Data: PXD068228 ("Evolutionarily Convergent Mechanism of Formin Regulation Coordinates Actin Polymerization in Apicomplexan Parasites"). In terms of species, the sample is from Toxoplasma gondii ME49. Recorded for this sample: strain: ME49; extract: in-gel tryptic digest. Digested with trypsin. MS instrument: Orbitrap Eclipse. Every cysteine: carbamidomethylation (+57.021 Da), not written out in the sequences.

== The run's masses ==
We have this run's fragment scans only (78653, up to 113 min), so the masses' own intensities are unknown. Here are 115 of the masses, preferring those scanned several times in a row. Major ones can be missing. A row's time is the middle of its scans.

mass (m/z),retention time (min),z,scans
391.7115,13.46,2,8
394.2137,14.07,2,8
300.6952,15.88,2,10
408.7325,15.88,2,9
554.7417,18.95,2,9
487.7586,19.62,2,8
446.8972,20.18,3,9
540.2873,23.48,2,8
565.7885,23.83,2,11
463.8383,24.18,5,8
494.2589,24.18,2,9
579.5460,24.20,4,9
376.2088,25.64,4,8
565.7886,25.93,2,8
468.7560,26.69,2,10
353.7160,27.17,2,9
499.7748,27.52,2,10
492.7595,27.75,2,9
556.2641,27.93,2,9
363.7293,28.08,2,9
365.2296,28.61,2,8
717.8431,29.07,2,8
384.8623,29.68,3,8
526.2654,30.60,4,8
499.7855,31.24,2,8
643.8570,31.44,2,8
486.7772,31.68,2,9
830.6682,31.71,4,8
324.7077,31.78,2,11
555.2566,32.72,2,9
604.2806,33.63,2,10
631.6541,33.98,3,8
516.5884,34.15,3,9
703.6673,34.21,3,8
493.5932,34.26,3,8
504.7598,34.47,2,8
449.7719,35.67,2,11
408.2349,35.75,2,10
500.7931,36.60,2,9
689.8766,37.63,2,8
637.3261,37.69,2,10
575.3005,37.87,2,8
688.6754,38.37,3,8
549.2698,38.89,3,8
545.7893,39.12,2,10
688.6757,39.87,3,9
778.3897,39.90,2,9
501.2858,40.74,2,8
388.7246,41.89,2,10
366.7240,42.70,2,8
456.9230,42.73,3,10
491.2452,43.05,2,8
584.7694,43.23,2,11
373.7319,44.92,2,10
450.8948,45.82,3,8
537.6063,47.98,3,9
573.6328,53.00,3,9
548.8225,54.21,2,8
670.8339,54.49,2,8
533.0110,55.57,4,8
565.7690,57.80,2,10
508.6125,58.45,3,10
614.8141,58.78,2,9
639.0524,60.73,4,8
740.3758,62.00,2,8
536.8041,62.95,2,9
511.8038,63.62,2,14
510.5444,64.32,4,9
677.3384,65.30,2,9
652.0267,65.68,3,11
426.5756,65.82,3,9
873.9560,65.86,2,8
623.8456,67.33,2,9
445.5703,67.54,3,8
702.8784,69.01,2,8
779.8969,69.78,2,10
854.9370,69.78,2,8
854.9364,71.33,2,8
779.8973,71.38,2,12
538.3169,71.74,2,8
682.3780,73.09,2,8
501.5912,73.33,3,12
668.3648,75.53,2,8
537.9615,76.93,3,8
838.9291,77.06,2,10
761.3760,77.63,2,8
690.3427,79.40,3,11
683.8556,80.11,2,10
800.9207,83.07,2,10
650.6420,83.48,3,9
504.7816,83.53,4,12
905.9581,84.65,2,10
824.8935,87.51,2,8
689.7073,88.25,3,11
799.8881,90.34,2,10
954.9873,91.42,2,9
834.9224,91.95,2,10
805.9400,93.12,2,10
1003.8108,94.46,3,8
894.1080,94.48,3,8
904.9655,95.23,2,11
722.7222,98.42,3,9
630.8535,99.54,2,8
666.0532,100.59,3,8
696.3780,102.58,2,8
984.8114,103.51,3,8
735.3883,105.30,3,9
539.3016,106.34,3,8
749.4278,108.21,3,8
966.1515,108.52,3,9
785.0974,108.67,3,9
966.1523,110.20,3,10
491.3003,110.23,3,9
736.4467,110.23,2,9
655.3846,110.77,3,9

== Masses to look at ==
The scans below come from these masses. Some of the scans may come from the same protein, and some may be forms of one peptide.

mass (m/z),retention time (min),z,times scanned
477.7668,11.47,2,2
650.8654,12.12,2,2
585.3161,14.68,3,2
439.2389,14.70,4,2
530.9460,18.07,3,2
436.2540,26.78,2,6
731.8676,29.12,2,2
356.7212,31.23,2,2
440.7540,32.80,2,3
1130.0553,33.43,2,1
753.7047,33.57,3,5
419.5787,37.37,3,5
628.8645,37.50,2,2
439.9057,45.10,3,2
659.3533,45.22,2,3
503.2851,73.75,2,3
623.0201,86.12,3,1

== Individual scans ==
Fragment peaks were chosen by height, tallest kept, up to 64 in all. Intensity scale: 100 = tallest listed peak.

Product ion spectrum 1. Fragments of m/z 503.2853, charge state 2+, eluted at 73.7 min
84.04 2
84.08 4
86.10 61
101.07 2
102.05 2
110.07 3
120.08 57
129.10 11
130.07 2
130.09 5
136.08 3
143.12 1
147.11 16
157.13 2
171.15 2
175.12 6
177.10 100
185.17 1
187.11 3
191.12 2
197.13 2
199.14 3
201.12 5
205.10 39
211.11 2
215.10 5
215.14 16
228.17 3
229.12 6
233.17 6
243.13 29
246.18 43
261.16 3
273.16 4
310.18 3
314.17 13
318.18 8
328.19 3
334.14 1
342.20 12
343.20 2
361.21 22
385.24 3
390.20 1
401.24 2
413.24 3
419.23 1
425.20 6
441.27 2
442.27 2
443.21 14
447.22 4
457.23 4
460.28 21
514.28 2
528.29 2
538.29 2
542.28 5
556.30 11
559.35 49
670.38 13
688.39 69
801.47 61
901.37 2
Candidates:
  GFLEVVDVK | secure, 99%
From: Uncharacterized protein (TGME49_248740, S8G0I2)
Peak annotations: Imm-E-H2O (84.04), Imm-K-NH3 (84.08), Imm-L/I (86.10), Imm-E (102.05), Imm-F (120.08), y1-H2O (129.10), y1-NH3 (130.09), y1 (147.11), int(VV-CO) (171.15), a2 (177.10), int(VD-CO) (187.11), int(VV) (199.14), int(EV-CO) (201.12), b2 (205.10), int(EV-H2O) (211.11), int(VD) (215.10), int(LE-CO) (215.14), y2-H2O (228.17), int(EV) (229.12), int(FL-CO) (233.17), int(LE) (243.13), y2 (246.18), int(FL) (261.16), int(EVV-H2O) (310.18), int(VVD) (314.17), b3 (318.18), int(EVV) (328.19), int(LEV) (342.20), y3-H2O (343.20), y3 (361.21), int(FLE) (390.20), y7++ (401.24), int(VVDV) (413.24), a4 (419.23), int(LEVV) (441.27), y4-H2O (442.27), int(EVVD) (443.21), b4 (447.22), y4 (460.28), y5 (559.35), y6-H2O (670.38), y6 (688.39), y7 (801.47)

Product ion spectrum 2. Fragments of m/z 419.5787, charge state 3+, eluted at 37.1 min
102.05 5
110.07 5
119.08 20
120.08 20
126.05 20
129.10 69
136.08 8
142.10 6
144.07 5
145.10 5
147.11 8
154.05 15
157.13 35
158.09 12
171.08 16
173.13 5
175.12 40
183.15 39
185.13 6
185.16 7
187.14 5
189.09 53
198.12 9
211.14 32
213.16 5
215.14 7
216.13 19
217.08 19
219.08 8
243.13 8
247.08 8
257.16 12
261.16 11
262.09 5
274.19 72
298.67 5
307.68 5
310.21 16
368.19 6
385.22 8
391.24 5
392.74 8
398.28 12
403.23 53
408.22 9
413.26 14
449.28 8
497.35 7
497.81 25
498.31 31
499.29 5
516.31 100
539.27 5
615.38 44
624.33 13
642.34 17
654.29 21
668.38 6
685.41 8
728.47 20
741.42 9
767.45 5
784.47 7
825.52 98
Candidates:
  SESKPLVLEVR | secure, 99%
From: Uncharacterized protein (TGME49_248740, S8G0I2)
Peak annotations: Imm-E (102.05), y1-NH3 (158.09), y1 (175.12), int(PL-CO) (183.15), int(LV-CO) (185.16), a2 (189.09), int(SK-H2O) (198.12), int(PL) (211.14), int(LV) (213.16), int(LE-CO) (215.14), int(SK) (216.13), b2 (217.08), int(LE) (243.13), y2-NH3 (257.16), y2 (274.19), int(PLV) (310.21), y3-H2O (385.22), y3 (403.23), y7++ (413.26), y4-NH3 (499.29), y4 (516.31), y5 (615.38), b6-H2O (624.33), b6 (642.34), y6 (728.47), b7 (741.42), y7 (825.52)

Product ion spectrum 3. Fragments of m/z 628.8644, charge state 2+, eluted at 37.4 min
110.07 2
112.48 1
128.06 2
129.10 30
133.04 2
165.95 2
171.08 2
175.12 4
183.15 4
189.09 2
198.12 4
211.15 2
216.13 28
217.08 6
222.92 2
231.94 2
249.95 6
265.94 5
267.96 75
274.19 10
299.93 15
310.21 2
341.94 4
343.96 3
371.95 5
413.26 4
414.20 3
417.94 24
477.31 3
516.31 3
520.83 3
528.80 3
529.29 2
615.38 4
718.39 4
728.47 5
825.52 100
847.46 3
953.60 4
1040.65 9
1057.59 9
The same neutral mass as scan 2, in a different charge state and at about the same time. Shared peaks include scan 2's b2, y1, y2, y4, y5, y6, y7 and y7++.
Candidates:
  SESKPLVLEVR | secure, 99%
From: Uncharacterized protein (TGME49_248740, S8G0I2)
Peak annotations: y1 (175.12), a2 (189.09), b2 (217.08), y2 (274.19), int(PLV) (310.21), y7++ (413.26), y8++ (477.31), y4 (516.31), y9++ (520.83), y5 (615.38), y6 (728.47), y7 (825.52), y9 (1040.65)

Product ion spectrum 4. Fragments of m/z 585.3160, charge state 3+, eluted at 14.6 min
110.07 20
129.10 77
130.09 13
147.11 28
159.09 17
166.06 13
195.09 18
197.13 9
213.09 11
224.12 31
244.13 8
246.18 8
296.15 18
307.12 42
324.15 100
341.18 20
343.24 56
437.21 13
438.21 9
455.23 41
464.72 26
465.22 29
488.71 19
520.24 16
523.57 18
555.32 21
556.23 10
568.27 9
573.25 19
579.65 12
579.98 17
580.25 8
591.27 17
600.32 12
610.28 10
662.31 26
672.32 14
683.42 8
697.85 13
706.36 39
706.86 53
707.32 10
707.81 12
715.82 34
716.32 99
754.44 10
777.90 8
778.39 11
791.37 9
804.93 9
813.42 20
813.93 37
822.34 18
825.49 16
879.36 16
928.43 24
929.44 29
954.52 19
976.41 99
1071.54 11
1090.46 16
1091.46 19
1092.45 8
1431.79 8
Candidates:
  KAEEDVKEAAKPDPVK | secure, 99%
From: Uncharacterized protein (TGME49_248740, S8G0I2)
Peak annotations: y1-H2O (129.10), y1-NH3 (130.09), y1 (147.11), y2 (246.18), int(KPD) (341.18), y3 (343.24), y5 (555.32), b5-NH3 (556.23), b5 (573.25), parent-NH3+++ (579.65), parent-NH3+++ isotope (579.98), b11++ (600.32), b6 (672.32), y6 (683.42), b13-NH3++ (697.85), b13++ (706.36), b13++ isotope (706.86), y7 (754.44), y14++ (777.90), y15-NH3++ (804.93), y15++ (813.42), y15++ isotope (813.93), y8 (825.49), y9 (954.52), b10 (1071.54)
Looks chimeric with: WHPDKNPGCAGCQAR [z=3] - b2 (324.15), y5 (591.27), y6 (662.31), y7 (822.34), y8 (879.36), y9 (976.41), y10 (1090.46)

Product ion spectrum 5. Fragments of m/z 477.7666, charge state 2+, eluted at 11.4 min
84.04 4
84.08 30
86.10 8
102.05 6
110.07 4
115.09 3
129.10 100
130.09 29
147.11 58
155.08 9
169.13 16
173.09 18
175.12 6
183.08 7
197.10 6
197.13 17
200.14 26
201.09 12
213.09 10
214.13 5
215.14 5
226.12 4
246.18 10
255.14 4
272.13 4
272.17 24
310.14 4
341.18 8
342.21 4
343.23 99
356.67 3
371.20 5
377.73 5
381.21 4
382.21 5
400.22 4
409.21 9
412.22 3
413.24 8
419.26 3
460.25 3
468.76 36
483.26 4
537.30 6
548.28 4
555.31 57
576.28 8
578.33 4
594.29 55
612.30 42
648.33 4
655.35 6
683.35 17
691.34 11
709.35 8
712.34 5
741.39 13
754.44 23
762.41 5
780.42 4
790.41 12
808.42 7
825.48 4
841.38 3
Compared with scan 4, this peptide measures about 799.41 Da lighter. The peaks in common include scan 4's y1, y2, y3, y5, y7 and y8. Moved by the same mass: scan 4's b10 to 272.13 (b3 here).
Candidates:
  EAAKPDPVK | secure, 99%
From: Uncharacterized protein (TGME49_248740, S8G0I2)
Peak annotations: Imm-E-H2O (84.04), Imm-K-NH3 (84.08), a1 (102.05), y1-H2O (129.10), y1-NH3 (130.09), y1 (147.11), int(PV-CO) (169.13), a2 (173.09), b2-H2O (183.08), int(PV) (197.13), int(AK) (200.14), b2 (201.09), int(PD) (213.09), y2 (246.18), b3 (272.13), int(PDP) (310.14), int(KPD) (341.18), y6++ (342.21), y3 (343.23), y7++ (377.73), b4-H2O (382.21), b4 (400.22), int(PDPV) (409.21), int(AKPD) (412.22), y8++ (413.24), parent-H2O++ (468.76), y5-H2O (537.30), y5 (555.31), b6-H2O (594.29), b6 (612.30), b7-H2O (691.34), b7 (709.35), y7 (754.44), b8-H2O (790.41), b8 (808.42), y8 (825.48)

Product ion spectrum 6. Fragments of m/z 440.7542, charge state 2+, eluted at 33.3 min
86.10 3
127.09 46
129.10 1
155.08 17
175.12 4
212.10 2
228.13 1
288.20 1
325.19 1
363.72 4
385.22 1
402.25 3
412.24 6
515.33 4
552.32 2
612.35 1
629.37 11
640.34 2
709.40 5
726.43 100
Candidates:
  GPPNLNIR | secure, 99%
From: Uncharacterized protein (TGME49_248740, S8G0I2)
Peak annotations: Imm-L/I (86.10), a2 (127.09), b2 (155.08), y1 (175.12), int(PN) (212.10), int(NL) (228.13), y2 (288.20), int(PNL) (325.19), y6++ (363.72), y3-NH3 (385.22), y3 (402.25), y7++ (412.24), y4 (515.33), int(PNLNI) (552.32), y5-NH3 (612.35), y5 (629.37), y6-NH3 (709.40), y6 (726.43)

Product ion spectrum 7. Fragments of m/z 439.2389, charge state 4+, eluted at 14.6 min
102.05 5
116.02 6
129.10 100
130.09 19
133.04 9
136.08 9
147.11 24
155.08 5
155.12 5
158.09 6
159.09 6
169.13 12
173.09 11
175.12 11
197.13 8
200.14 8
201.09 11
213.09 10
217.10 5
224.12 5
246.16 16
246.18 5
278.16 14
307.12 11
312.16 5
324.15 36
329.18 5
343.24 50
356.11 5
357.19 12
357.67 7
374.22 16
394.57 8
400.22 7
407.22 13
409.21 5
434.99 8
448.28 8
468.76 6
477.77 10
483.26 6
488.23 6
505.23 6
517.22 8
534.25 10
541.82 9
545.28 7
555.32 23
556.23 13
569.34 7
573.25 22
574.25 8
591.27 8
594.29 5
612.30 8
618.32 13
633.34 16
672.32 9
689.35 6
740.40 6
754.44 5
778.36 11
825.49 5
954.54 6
Same neutral mass as scan 4, in a different charge state and at about the same time. Recurring here: scan 4's b5, b6, y1, y2, y3, y5, y8 and y9.
Candidates:
  KAEEDVKEAAKPDPVK | secure, 99%
From: Uncharacterized protein (TGME49_248740, S8G0I2)
Peak annotations: Imm-E (102.05), y1-H2O (129.10), y1-NH3 (130.09), y1 (147.11), b2 (200.14), y2 (246.18), y5++ (278.16), b3-NH3 (312.16), b3 (329.18), y3 (343.24), y11+++ (394.57), int(KEAA) (400.22), y15++++ (407.22), int(PDPV) (409.21), y9-H2O++ (468.76), y9++ (477.77), y10++ (541.82), y5 (555.32), b5-NH3 (556.23), b5 (573.25), b6 (672.32), y8 (825.49), y9 (954.54)

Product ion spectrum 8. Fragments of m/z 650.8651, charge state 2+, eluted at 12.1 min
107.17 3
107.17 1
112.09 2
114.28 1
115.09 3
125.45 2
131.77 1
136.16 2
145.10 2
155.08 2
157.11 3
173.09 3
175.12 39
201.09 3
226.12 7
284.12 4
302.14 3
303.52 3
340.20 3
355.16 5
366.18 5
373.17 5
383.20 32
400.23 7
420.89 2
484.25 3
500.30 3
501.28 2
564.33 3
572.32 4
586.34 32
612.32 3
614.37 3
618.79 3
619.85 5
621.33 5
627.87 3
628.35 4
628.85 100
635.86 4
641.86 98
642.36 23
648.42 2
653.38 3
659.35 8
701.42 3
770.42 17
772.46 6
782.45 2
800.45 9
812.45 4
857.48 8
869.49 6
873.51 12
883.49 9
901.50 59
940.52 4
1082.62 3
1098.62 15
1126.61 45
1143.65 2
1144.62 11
Candidates:
  EATAVK[+42.0470]SATPQR | probable, 85%
From: Uncharacterized protein (TGME49_248740, S8G0I2)
Peak annotations: Imm-R-NH3 (112.09), y1-H2O (157.11), a2 (173.09), y1 (175.12), b2 (201.09), int(PQ) (226.12), b3-H2O (284.12), b3 (302.14), b4-H2O (355.16), b4 (373.17), y3-NH3 (383.20), y3 (400.23), y4-NH3 (484.25), y9++ (500.30), y4 (501.28), y5 (572.32), y11++ (586.34), parent-H2O++ (641.86), parent-NH3++ (642.36), y6 (659.35), a8 (772.46), b8-H2O (782.45), b8 (800.45), a9 (873.51), b9-H2O (883.49), b9 (901.50), a11 (1098.62), b11 (1126.61)

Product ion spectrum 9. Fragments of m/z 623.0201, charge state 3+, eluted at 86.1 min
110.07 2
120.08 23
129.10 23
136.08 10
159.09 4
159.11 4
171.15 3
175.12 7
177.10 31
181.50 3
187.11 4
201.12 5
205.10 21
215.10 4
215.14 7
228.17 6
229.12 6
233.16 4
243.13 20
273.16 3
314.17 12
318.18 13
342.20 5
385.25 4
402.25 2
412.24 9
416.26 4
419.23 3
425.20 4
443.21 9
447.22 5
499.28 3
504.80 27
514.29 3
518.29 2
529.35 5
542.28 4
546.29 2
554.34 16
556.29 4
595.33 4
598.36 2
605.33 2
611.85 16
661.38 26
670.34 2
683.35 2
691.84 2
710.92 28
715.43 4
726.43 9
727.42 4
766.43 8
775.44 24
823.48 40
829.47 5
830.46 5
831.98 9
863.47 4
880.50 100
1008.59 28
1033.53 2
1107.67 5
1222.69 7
Compared with scan 1, this peptide measures about 861.48 Da heavier. Recurring here: scan 1's b2, b3 and b4. Moved by the same mass, divided by the ion's charge: that scan's y1 to 1008.59 (y9 here), y2 to 1107.67 (y10 here), y3 to 1222.69 (y11 here), y7++ to 831.98 (y15++ here).
Candidates:
  GFLEVVDVKGPPNLNIR | secure, 99%
From: Uncharacterized protein (TGME49_248740, S8G0I2)
Peak annotations: Imm-F (120.08), y1 (175.12), a2 (177.10), int(VD-CO) (187.11), int(EV-CO) (201.12), b2 (205.10), int(VD) (215.10), int(LE-CO) (215.14), int(VK) (228.17), int(EV) (229.12), int(LE) (243.13), int(VVD) (314.17), b3 (318.18), int(LEV) (342.20), y3 (402.25), y7++ (412.24), a4 (419.23), int(EVVD) (443.21), b4 (447.22), y9++ (504.80), a5 (518.29), b5 (546.29), y10++ (554.34), y11++ (611.85), y12++ (661.38), y13++ (710.92), y6 (726.43), y14-H2O++ (766.43), y14++ (775.44), y7 (823.48), y15++ (831.98), y8-NH3 (863.47), y8 (880.50), y9 (1008.59), y10 (1107.67), y11 (1222.69)

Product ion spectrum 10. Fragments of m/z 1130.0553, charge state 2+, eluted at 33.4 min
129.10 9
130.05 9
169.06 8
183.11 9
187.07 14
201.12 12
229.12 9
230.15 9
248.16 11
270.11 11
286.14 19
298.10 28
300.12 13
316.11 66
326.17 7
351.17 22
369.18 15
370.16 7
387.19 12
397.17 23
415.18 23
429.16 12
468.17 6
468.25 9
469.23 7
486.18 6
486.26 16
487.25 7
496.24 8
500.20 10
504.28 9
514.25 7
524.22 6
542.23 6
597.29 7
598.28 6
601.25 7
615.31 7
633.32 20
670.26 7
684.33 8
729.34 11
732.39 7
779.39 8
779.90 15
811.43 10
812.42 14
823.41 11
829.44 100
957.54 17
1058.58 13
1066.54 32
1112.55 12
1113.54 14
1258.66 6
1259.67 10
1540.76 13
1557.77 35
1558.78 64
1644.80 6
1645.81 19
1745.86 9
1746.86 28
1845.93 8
Candidates:
  EGEVVTSPSDEATKPVEQQTK | secure, 99%
From: Uncharacterized protein (TGME49_248740, S8G0I2)
Peak annotations: y1-H2O (129.10), b2-H2O (169.06), int(VT-H2O) (183.11), b2 (187.07), int(VT) (201.12), int(EV) (229.12), y2-H2O (230.15), y2 (248.16), int(GEV) (286.14), b3-H2O (298.10), int(PSD) (300.12), b3 (316.11), int(PVE) (326.17), a4 (387.19), b4-H2O (397.17), b4 (415.18), int(PSDE) (429.16), y4-H2O (486.26), y4-NH3 (487.25), b5-H2O (496.24), int(PSDEA) (500.20), y4 (504.28), b5 (514.25), b6-H2O (597.29), int(PSDEAT) (601.25), b6 (615.31), y5 (633.32), b7-H2O (684.33), y6 (732.39), y14++ (779.39), y7-H2O (811.43), y7-NH3 (812.42), y7 (829.44), y8 (957.54), y9 (1058.58), y11 (1258.66), y11 isotope (1259.67), y14-NH3 (1540.76), y14 (1557.77), y14 isotope (1558.78), y15 (1644.80), y16 (1745.86)

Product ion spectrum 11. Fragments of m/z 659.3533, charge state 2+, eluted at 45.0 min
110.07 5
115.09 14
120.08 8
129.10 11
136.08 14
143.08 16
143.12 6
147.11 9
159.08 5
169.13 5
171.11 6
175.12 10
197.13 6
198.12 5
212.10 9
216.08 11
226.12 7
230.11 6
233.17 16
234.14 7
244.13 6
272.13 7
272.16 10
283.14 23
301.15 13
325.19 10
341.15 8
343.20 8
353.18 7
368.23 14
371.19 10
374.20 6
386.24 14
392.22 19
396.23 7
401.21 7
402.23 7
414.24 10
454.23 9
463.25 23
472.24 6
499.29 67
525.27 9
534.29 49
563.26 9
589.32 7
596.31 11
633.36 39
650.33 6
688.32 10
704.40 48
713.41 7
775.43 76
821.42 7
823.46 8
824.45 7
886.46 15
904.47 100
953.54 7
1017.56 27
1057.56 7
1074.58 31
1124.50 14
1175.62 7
Candidates:
  AATGLEAAVAAGTSK | secure, 99%
From: Uncharacterized protein (TGME49_248740, S8G0I2)
Peak annotations: a2 (115.09), y1-H2O (129.10), b2 (143.08), int(GL-CO) (143.12), y1 (147.11), int(TG) (159.08), int(GL) (171.11), int(ATG-H2O) (212.10), b3-H2O (226.12), int(ATG) (230.11), y2 (234.14), b3 (244.13), int(EAA) (272.13), int(TGL) (272.16), b4-H2O (283.14), b4 (301.15), int(ATGL) (343.20), int(GLEA) (371.19), y4-H2O (374.20), a5 (386.24), y4 (392.22), b5-H2O (396.23), int(TGLE) (401.21), b5 (414.24), y5 (463.25), b6-H2O (525.27), y6 (534.29), b7-H2O (596.31), y7 (633.36), y8 (704.40), y9 (775.43), y10-H2O (886.46), y10 (904.47), y11 (1017.56), y12-NH3 (1057.56), y12 (1074.58), y13 (1175.62)

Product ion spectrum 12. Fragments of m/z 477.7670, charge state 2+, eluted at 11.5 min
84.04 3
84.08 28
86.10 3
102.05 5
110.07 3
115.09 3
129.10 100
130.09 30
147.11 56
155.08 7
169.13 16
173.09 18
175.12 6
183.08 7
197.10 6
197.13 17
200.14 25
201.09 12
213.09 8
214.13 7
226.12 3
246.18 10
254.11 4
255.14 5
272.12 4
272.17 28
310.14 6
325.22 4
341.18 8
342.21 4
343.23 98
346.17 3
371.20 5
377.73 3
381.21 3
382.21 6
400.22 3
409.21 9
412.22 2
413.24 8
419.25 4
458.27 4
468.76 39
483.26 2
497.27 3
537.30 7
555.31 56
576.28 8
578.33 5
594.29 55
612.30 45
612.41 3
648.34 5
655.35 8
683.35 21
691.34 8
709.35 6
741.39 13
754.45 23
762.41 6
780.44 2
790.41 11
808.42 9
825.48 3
Same precursor as scan 5 and at about the same time. Shared peaks include scan 5's y2, y3, y5, y6++, y7, y7++, y8 and y8++.
Candidates:
  EAAKPDPVK | secure, 99%
From: Uncharacterized protein (TGME49_248740, S8G0I2)
Peak annotations: Imm-E-H2O (84.04), Imm-K-NH3 (84.08), a1 (102.05), y1-H2O (129.10), y1-NH3 (130.09), y1 (147.11), int(PV-CO) (169.13), a2 (173.09), b2-H2O (183.08), int(PV) (197.13), int(AK) (200.14), b2 (201.09), int(PD) (213.09), y2 (246.18), b3-H2O (254.11), b3 (272.12), int(PDP) (310.14), y3-H2O (325.22), int(KPD) (341.18), y6++ (342.21), y3 (343.23), b7-H2O++ (346.17), y7++ (377.73), b4-H2O (382.21), b4 (400.22), int(PDPV) (409.21), y8++ (413.24), y4 (458.27), parent-H2O++ (468.76), b5 (497.27), y5-H2O (537.30), y5 (555.31), b6-H2O (594.29), b6 (612.30), b7-H2O (691.34), b7 (709.35), y7 (754.45), b8-H2O (790.41), b8 (808.42), y8 (825.48)

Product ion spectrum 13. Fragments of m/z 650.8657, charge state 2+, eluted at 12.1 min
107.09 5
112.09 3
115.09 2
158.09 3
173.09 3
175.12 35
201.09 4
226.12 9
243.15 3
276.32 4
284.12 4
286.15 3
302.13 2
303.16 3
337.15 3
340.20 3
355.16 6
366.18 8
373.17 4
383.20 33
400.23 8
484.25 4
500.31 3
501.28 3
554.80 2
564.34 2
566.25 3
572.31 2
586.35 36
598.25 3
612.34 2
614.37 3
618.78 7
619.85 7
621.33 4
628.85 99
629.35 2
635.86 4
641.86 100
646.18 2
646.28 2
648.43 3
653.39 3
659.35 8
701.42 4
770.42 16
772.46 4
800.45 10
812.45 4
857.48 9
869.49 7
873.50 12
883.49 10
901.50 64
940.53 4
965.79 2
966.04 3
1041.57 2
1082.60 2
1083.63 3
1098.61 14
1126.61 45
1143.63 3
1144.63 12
Same precursor as scan 8 and at about the same time. Shared peaks include that scan's b11, y1, y3, y4, y5, y6, y9++ and y11++.
Candidates:
  EATAVK[+42.0470]SATPQR | probable, 85%
From: Uncharacterized protein (TGME49_248740, S8G0I2)
Peak annotations: Imm-R-NH3 (112.09), y1-NH3 (158.09), a2 (173.09), y1 (175.12), b2 (201.09), int(PQ) (226.12), b3-H2O (284.12), y2-NH3 (286.15), b3 (302.13), b4-H2O (355.16), b4 (373.17), y3-NH3 (383.20), y3 (400.23), y4-NH3 (484.25), y9++ (500.31), y4 (501.28), b11-H2O++ (554.80), y5 (572.31), y11++ (586.35), parent-H2O++ (641.86), y6 (659.35), a8 (772.46), b8 (800.45), y7-NH3 (812.45), a9 (873.50), b9-H2O (883.49), b9 (901.50), y10-NH3 (1083.63), a11 (1098.61), b11 (1126.61)

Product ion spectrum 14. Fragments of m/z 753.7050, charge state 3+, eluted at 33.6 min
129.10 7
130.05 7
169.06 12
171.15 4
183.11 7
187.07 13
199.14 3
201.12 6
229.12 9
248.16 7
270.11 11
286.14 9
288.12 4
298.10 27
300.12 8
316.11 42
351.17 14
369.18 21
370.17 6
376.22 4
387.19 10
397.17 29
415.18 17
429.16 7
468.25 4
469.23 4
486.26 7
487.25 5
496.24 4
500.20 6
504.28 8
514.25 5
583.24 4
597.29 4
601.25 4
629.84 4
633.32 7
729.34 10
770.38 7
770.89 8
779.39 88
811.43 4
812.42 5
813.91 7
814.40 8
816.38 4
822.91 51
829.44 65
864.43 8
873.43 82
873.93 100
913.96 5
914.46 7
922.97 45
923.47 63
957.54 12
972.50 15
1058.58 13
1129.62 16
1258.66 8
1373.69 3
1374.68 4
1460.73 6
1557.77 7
Same neutral mass as scan 10, in a different charge state and at about the same time. Recurring here: that scan's y4, y5, y7, y8, y9, y11, y14 and y14++.
Candidates:
  EGEVVTSPSDEATKPVEQQTK | secure, 99%
From: Uncharacterized protein (TGME49_248740, S8G0I2)
Peak annotations: y1-H2O (129.10), b2-H2O (169.06), int(VV-CO) (171.15), int(VT-H2O) (183.11), b2 (187.07), int(VV) (199.14), int(VT) (201.12), int(EV) (229.12), y2 (248.16), int(GEV) (286.14), a3 (288.12), b3-H2O (298.10), int(PSD) (300.12), b3 (316.11), y3 (376.22), a4 (387.19), b4-H2O (397.17), b4 (415.18), int(PSDE) (429.16), y4-NH3 (487.25), b5-H2O (496.24), int(PSDEA) (500.20), y4 (504.28), b5 (514.25), b6-H2O (597.29), int(PSDEAT) (601.25), y11++ (629.84), y5 (633.32), y14-H2O++ (770.38), y14-NH3++ (770.89), y14++ (779.39), y7-H2O (811.43), y7-NH3 (812.42), b16++ (813.91), y15-NH3++ (814.40), y15++ (822.91), y7 (829.44), y16-H2O++ (864.43), y16++ (873.43), y16++ isotope (873.93), y17-H2O++ (913.96), y17-NH3++ (914.46), y17++ (922.97), y17++ isotope (923.47), y8 (957.54), y18++ (972.50), y9 (1058.58), y10 (1129.62), y11 (1258.66), y12 (1373.69), y12 isotope (1374.68), y13 (1460.73), y14 (1557.77)

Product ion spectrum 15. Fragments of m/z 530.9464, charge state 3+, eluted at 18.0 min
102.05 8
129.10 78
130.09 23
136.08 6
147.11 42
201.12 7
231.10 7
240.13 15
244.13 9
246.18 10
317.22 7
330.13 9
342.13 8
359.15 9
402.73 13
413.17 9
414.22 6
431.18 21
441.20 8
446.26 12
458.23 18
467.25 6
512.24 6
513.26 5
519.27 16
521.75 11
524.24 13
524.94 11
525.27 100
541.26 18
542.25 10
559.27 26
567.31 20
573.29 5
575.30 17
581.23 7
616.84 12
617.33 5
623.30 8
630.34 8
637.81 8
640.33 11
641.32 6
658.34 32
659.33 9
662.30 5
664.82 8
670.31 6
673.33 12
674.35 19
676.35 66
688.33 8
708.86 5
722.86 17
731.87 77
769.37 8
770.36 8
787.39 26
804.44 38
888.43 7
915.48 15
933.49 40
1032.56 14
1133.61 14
Candidates:
  KDDVTVEKTEEAVK | secure, 99%
From: Uncharacterized protein (TGME49_248740, S8G0I2)
Peak annotations: Imm-E (102.05), y1-H2O (129.10), y1-NH3 (130.09), y1 (147.11), int(VT) (201.12), int(TE) (231.10), b2 (244.13), y2 (246.18), y3 (317.22), int(DDV) (330.13), b3-NH3 (342.13), b3 (359.15), y7++ (402.73), int(DDVT) (431.18), b4-NH3 (441.20), y4 (446.26), y8++ (467.25), parent-H2O+++ (524.94), parent-NH3+++ (525.27), b5-H2O (541.26), b5-NH3 (542.25), b5 (559.27), y10++ (567.31), b10++ (573.29), y5 (575.30), y11++ (616.84), a6 (630.34), b11++ (637.81), b6-H2O (640.33), b6-NH3 (641.32), b6 (658.34), y6-NH3 (659.33), b12++ (673.33), y12++ (674.35), y6 (676.35), b13++ (722.86), y13++ (731.87), b7-H2O (769.37), b7-NH3 (770.36), b7 (787.39), y7 (804.44), b8 (915.48), y8 (933.49), y9 (1032.56), y10 (1133.61)

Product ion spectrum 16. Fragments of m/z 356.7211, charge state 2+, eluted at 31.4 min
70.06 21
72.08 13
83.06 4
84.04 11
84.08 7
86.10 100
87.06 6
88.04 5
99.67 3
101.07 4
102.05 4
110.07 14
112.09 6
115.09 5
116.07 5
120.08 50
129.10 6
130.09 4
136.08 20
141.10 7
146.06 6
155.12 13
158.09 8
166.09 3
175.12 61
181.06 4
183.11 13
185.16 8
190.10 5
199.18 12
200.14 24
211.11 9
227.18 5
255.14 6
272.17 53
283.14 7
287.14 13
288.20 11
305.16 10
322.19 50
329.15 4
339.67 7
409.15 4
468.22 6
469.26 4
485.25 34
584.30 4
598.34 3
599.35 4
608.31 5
Candidates:
  KAAPTPK | uncertain, 60%
From: Uncharacterized protein (TGME49_248740, S8G0I2), if the peptide is right
Peak annotations: Imm-P (70.06), Imm-K-NH3 (84.08), y1-H2O (129.10), y1-NH3 (130.09), b2-NH3 (183.11), b2 (200.14)

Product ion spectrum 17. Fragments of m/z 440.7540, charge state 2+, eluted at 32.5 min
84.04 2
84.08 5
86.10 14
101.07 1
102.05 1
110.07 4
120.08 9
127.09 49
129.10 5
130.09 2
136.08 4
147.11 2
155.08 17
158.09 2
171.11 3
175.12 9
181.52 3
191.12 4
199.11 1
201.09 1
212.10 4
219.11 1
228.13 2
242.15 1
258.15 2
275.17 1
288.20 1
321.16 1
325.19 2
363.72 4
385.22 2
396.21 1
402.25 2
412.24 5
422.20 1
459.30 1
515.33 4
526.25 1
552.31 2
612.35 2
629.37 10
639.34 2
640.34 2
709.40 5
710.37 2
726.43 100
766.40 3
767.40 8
Same precursor as scan 6. The peaks in common include that scan's y1, y2, y3, y4, y5, y6, y6++ and y7++.
Candidates:
  GPPNLNIR | secure, 99%
From: Uncharacterized protein (TGME49_248740, S8G0I2)
Peak annotations: Imm-L/I (86.10), a2 (127.09), b2 (155.08), y1-NH3 (158.09), y1 (175.12), int(PN) (212.10), int(NL) (228.13), y2 (288.20), int(PNL) (325.19), y6++ (363.72), y3-NH3 (385.22), y3 (402.25), y7++ (412.24), y4 (515.33), int(PNLNI) (552.31), y5-NH3 (612.35), y5 (629.37), y6-NH3 (709.40), y6 (726.43)

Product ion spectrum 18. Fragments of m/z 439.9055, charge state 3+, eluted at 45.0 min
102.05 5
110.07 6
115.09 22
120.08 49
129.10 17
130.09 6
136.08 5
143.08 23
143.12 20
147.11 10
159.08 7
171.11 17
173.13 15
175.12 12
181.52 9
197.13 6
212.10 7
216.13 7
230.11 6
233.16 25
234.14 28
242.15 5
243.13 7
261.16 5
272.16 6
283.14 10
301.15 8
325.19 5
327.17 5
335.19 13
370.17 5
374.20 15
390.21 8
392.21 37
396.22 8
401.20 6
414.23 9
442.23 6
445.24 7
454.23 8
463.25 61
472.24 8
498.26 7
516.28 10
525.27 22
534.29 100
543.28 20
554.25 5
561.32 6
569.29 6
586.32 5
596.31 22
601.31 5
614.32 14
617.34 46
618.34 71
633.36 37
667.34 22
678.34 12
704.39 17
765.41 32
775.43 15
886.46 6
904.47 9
Same neutral mass as scan 11, in a different charge state and at about the same time. Recurring here: scan 11's y2, y4, y5, y6, y7, y8, y9 and y10.
Candidates:
  AATGLEAAVAAGTSK | secure, 99%
From: Uncharacterized protein (TGME49_248740, S8G0I2)
Peak annotations: Imm-E (102.05), a2 (115.09), y1-H2O (129.10), y1-NH3 (130.09), b2 (143.08), int(GL-CO) (143.12), y1 (147.11), int(TG) (159.08), int(GL) (171.11), int(ATG-H2O) (212.10), a3 (216.13), int(ATG) (230.11), y2 (234.14), int(AAV) (242.15), int(LE) (243.13), int(TGL) (272.16), b4-H2O (283.14), b4 (301.15), y3 (335.19), y4-H2O (374.20), y4 (392.21), b5-H2O (396.22), int(TGLE) (401.20), b5 (414.23), y5-H2O (445.24), y5 (463.25), y6-H2O (516.28), b6-H2O (525.27), y6 (534.29), b6 (543.28), a7 (586.32), b7-H2O (596.31), b7 (614.32), y7 (633.36), b8-H2O (667.34), y8 (704.39), y9 (775.43), y10-H2O (886.46), y10 (904.47)

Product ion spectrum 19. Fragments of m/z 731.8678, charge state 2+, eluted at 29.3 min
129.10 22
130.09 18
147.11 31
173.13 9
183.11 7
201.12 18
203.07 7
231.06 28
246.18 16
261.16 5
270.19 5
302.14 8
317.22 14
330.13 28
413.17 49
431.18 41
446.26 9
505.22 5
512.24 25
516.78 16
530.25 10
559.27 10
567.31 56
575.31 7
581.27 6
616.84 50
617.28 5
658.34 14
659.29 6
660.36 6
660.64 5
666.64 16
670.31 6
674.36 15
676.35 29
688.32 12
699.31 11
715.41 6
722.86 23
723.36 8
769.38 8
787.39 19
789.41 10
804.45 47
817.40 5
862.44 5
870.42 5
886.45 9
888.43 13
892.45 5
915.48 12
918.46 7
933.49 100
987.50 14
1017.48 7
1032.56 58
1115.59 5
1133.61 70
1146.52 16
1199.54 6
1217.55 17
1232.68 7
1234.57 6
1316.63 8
Relative to scan 15, the neutral mass is about 128.10 Da lighter. The peaks in common include that scan's y6, y7, y8, y9, y10, y10++, y11++ and y12++. Shifted by that mass: scan 15's b3 to 231.06 (b2 here), b5 to 431.18 (b4 here), b6 to 530.25 (b5 here), b7 to 659.29 (b6 here), b8 to 787.39 (b7 here).
Candidates:
  DDVTVEKTEEAVK | secure, 99%
From: Uncharacterized protein (TGME49_248740, S8G0I2)
Peak annotations: y1-H2O (129.10), y1-NH3 (130.09), y1 (147.11), int(VT-CO) (173.13), int(VT-H2O) (183.11), int(VT) (201.12), a2 (203.07), b2 (231.06), y2 (246.18), a3 (302.14), y3 (317.22), b3 (330.13), b4-H2O (413.17), b4 (431.18), y4 (446.26), b5-H2O (512.24), y9++ (516.78), b5 (530.25), y10++ (567.31), y5 (575.31), y11++ (616.84), y6-H2O (658.34), b6 (659.29), y12++ (674.36), y6 (676.35), parent-H2O++ (722.86), parent-NH3++ (723.36), b7-H2O (769.38), b7 (787.39), y7 (804.45), b8-H2O (870.42), b8 (888.43), y8-H2O (915.48), y8 (933.49), b9 (1017.48), y9 (1032.56), y10-H2O (1115.59), y10 (1133.61), b10 (1146.52), b11-H2O (1199.54), b11 (1217.55), y11 (1232.68), b12 (1316.63)

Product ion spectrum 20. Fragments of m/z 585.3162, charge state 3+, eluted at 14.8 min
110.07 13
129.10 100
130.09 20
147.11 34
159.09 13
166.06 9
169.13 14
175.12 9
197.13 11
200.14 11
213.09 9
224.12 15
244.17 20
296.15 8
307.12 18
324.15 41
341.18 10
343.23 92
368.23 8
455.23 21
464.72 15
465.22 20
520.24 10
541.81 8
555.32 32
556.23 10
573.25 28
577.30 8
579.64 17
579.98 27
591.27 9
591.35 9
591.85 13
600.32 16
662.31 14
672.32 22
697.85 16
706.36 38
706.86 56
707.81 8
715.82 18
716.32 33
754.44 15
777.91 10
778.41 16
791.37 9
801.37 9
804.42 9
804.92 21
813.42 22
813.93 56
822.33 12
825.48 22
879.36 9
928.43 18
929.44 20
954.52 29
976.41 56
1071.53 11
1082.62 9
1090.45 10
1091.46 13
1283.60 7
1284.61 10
The same neutral mass as scan 7, at another charge and at about the same time. Shared peaks include that scan's b5, b6, y1, y3, y5, y8, y9 and y10++.
Candidates:
  KAEEDVKEAAKPDPVK | secure, 99%
From: Uncharacterized protein (TGME49_248740, S8G0I2)
Peak annotations: y1-H2O (129.10), y1-NH3 (130.09), y1 (147.11), int(PV-CO) (169.13), int(PV) (197.13), b2 (200.14), int(PD) (213.09), int(KPD) (341.18), y3 (343.23), int(AAKP) (368.23), y10++ (541.81), y5 (555.32), b5-NH3 (556.23), b5 (573.25), parent-NH3+++ (579.64), parent-NH3+++ isotope (579.98), y11++ (591.35), b11++ (600.32), b6 (672.32), b13-NH3++ (697.85), b13++ (706.36), b13++ isotope (706.86), y7 (754.44), y14++ (777.91), y14++ isotope (778.41), b15++ (804.42), y15-NH3++ (804.92), y15++ (813.42), y8 (825.48), y9 (954.52), b10 (1071.53), y10 (1082.62)
Looks chimeric with: WHPDKNPGCAGCQAR [z=3] - y1 (175.12), b2 (324.15), y5 (591.27), y6 (662.31), y7 (822.33), y8 (879.36), y9 (976.41), y10 (1090.45)

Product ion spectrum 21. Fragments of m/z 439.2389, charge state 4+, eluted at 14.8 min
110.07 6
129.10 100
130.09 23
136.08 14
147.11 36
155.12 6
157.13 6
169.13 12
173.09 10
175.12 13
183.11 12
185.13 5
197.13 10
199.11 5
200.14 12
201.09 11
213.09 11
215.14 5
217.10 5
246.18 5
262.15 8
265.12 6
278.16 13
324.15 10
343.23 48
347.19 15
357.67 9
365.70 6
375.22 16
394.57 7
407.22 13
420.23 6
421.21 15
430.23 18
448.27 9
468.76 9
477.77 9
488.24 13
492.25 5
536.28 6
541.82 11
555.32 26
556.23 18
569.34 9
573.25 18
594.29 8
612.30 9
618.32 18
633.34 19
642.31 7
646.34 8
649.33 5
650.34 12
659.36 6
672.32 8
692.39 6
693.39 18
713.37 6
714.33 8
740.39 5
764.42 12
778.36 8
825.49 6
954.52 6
Same precursor as scan 7 and at about the same time. The peaks in common include that scan's y5, y5++, y8, y9, y9++, y10++, y11+++ and y15++++.
Candidates:
  KAEEDVKEAAKPDPVK | secure, 99%
From: Uncharacterized protein (TGME49_248740, S8G0I2)
Peak annotations: y1-H2O (129.10), y1-NH3 (130.09), y1 (147.11), b2-NH3 (183.11), b2 (200.14), y2 (246.18), y5++ (278.16), y3 (343.23), y11+++ (394.57), y15++++ (407.22), y9-H2O++ (468.76), y9++ (477.77), y10++ (541.82), y5 (555.32), b5-NH3 (556.23), b5 (573.25), b6 (672.32), y8 (825.49), y9 (954.52)

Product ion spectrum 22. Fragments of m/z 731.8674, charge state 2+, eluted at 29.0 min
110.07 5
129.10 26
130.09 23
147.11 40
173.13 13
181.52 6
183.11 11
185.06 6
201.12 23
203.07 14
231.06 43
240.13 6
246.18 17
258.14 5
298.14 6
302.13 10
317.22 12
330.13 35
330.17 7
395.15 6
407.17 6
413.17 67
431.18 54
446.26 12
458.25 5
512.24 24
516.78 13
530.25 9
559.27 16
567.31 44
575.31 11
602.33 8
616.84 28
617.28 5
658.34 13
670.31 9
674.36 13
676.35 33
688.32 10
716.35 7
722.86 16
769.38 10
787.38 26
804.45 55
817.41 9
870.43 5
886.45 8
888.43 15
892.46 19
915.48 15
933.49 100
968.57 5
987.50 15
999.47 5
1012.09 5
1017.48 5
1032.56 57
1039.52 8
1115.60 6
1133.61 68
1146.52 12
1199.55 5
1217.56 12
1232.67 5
Same precursor as scan 19 and at about the same time. The peaks in common include that scan's y8, y9, y9++, y10, y10++, y11, y11++ and y12++.
Candidates:
  DDVTVEKTEEAVK | secure, 99%
From: Uncharacterized protein (TGME49_248740, S8G0I2)
Peak annotations: y1-H2O (129.10), y1-NH3 (130.09), y1 (147.11), int(VT-CO) (173.13), int(VT-H2O) (183.11), int(VT) (201.12), a2 (203.07), b2 (231.06), int(EK-H2O) (240.13), y2 (246.18), int(EK) (258.14), a3 (302.13), y3 (317.22), b3 (330.13), y6-NH3++ (330.17), b4-H2O (413.17), b4 (431.18), y4 (446.26), y8-H2O++ (458.25), b5-H2O (512.24), y9++ (516.78), b5 (530.25), y10++ (567.31), y5 (575.31), y11++ (616.84), y6-H2O (658.34), y12++ (674.36), y6 (676.35), parent-H2O++ (722.86), b7-H2O (769.38), b7 (787.38), y7 (804.45), b8-H2O (870.43), b8 (888.43), y8-H2O (915.48), y8 (933.49), b9-H2O (999.47), b9 (1017.48), y9 (1032.56), y10-H2O (1115.60), y10 (1133.61), b10 (1146.52), b11-H2O (1199.55), b11 (1217.56), y11 (1232.67)

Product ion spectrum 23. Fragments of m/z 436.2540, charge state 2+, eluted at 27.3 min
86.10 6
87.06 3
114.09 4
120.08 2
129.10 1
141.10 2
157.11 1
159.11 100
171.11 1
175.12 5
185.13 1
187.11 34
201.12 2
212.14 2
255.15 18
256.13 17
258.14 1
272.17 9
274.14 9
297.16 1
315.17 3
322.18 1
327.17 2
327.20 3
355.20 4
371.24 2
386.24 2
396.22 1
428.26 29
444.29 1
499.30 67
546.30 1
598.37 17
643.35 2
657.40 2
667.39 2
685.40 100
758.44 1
Candidates:
  SVSVAGVPR | secure, 99%
From: Uncharacterized protein (TGME49_248740, S8G0I2)
Peak annotations: y1-H2O (157.11), a2 (159.11), int(VA) (171.11), y1 (175.12), b2 (187.11), y2-NH3 (255.15), b3-H2O (256.13), int(SVA) (258.14), y2 (272.17), b3 (274.14), int(SVAG) (315.17), int(VAGV) (327.20), b4-H2O (355.20), y3 (371.24), y4 (428.26), y5 (499.30), y6 (598.37), y7-H2O (667.39), y7 (685.40)

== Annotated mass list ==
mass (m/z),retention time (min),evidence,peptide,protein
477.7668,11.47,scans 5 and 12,EAAKPDPVK,Uncharacterized protein (S8G0I2)
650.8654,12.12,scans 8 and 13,EATAVK[+42.0470]SATPQR,Uncharacterized protein (S8G0I2)
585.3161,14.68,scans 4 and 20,KAEEDVKEAAKPDPVK,Uncharacterized protein (S8G0I2)
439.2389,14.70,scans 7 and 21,KAEEDVKEAAKPDPVK,Uncharacterized protein (S8G0I2)
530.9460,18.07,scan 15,KDDVTVEKTEEAVK,Uncharacterized protein (S8G0I2)
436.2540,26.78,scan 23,SVSVAGVPR,Uncharacterized protein (S8G0I2)
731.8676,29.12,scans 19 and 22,DDVTVEKTEEAVK,Uncharacterized protein (S8G0I2)
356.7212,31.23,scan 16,KAAPTPK (uncertain),"Uncharacterized protein (S8G0I2), if the peptide is right"
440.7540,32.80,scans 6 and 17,GPPNLNIR,Uncharacterized protein (S8G0I2)
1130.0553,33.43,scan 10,EGEVVTSPSDEATKPVEQQTK,Uncharacterized protein (S8G0I2)
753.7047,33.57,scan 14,EGEVVTSPSDEATKPVEQQTK,Uncharacterized protein (S8G0I2)
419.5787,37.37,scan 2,SESKPLVLEVR,Uncharacterized protein (S8G0I2)
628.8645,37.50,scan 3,SESKPLVLEVR,Uncharacterized protein (S8G0I2)
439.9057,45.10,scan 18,AATGLEAAVAAGTSK,Uncharacterized protein (S8G0I2)
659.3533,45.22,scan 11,AATGLEAAVAAGTSK,Uncharacterized protein (S8G0I2)
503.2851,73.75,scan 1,GFLEVVDVK,Uncharacterized protein (S8G0I2)
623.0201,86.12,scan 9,GFLEVVDVKGPPNLNIR,Uncharacterized protein (S8G0I2)

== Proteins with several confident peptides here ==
- Scans 1, 2, 3, 4, 5, 6, 7, 8, 9, 10, 11, 12, 13, 14, 15, 17, 18, 19, 20, 21, 22 and 23: 12 peptides of Uncharacterized protein (TGME49_248740, S8G0I2). These scans cover residues 42-78, 88-99, 208-223 and 426-475 of its 1241 residues. Scan 16 may belong here too.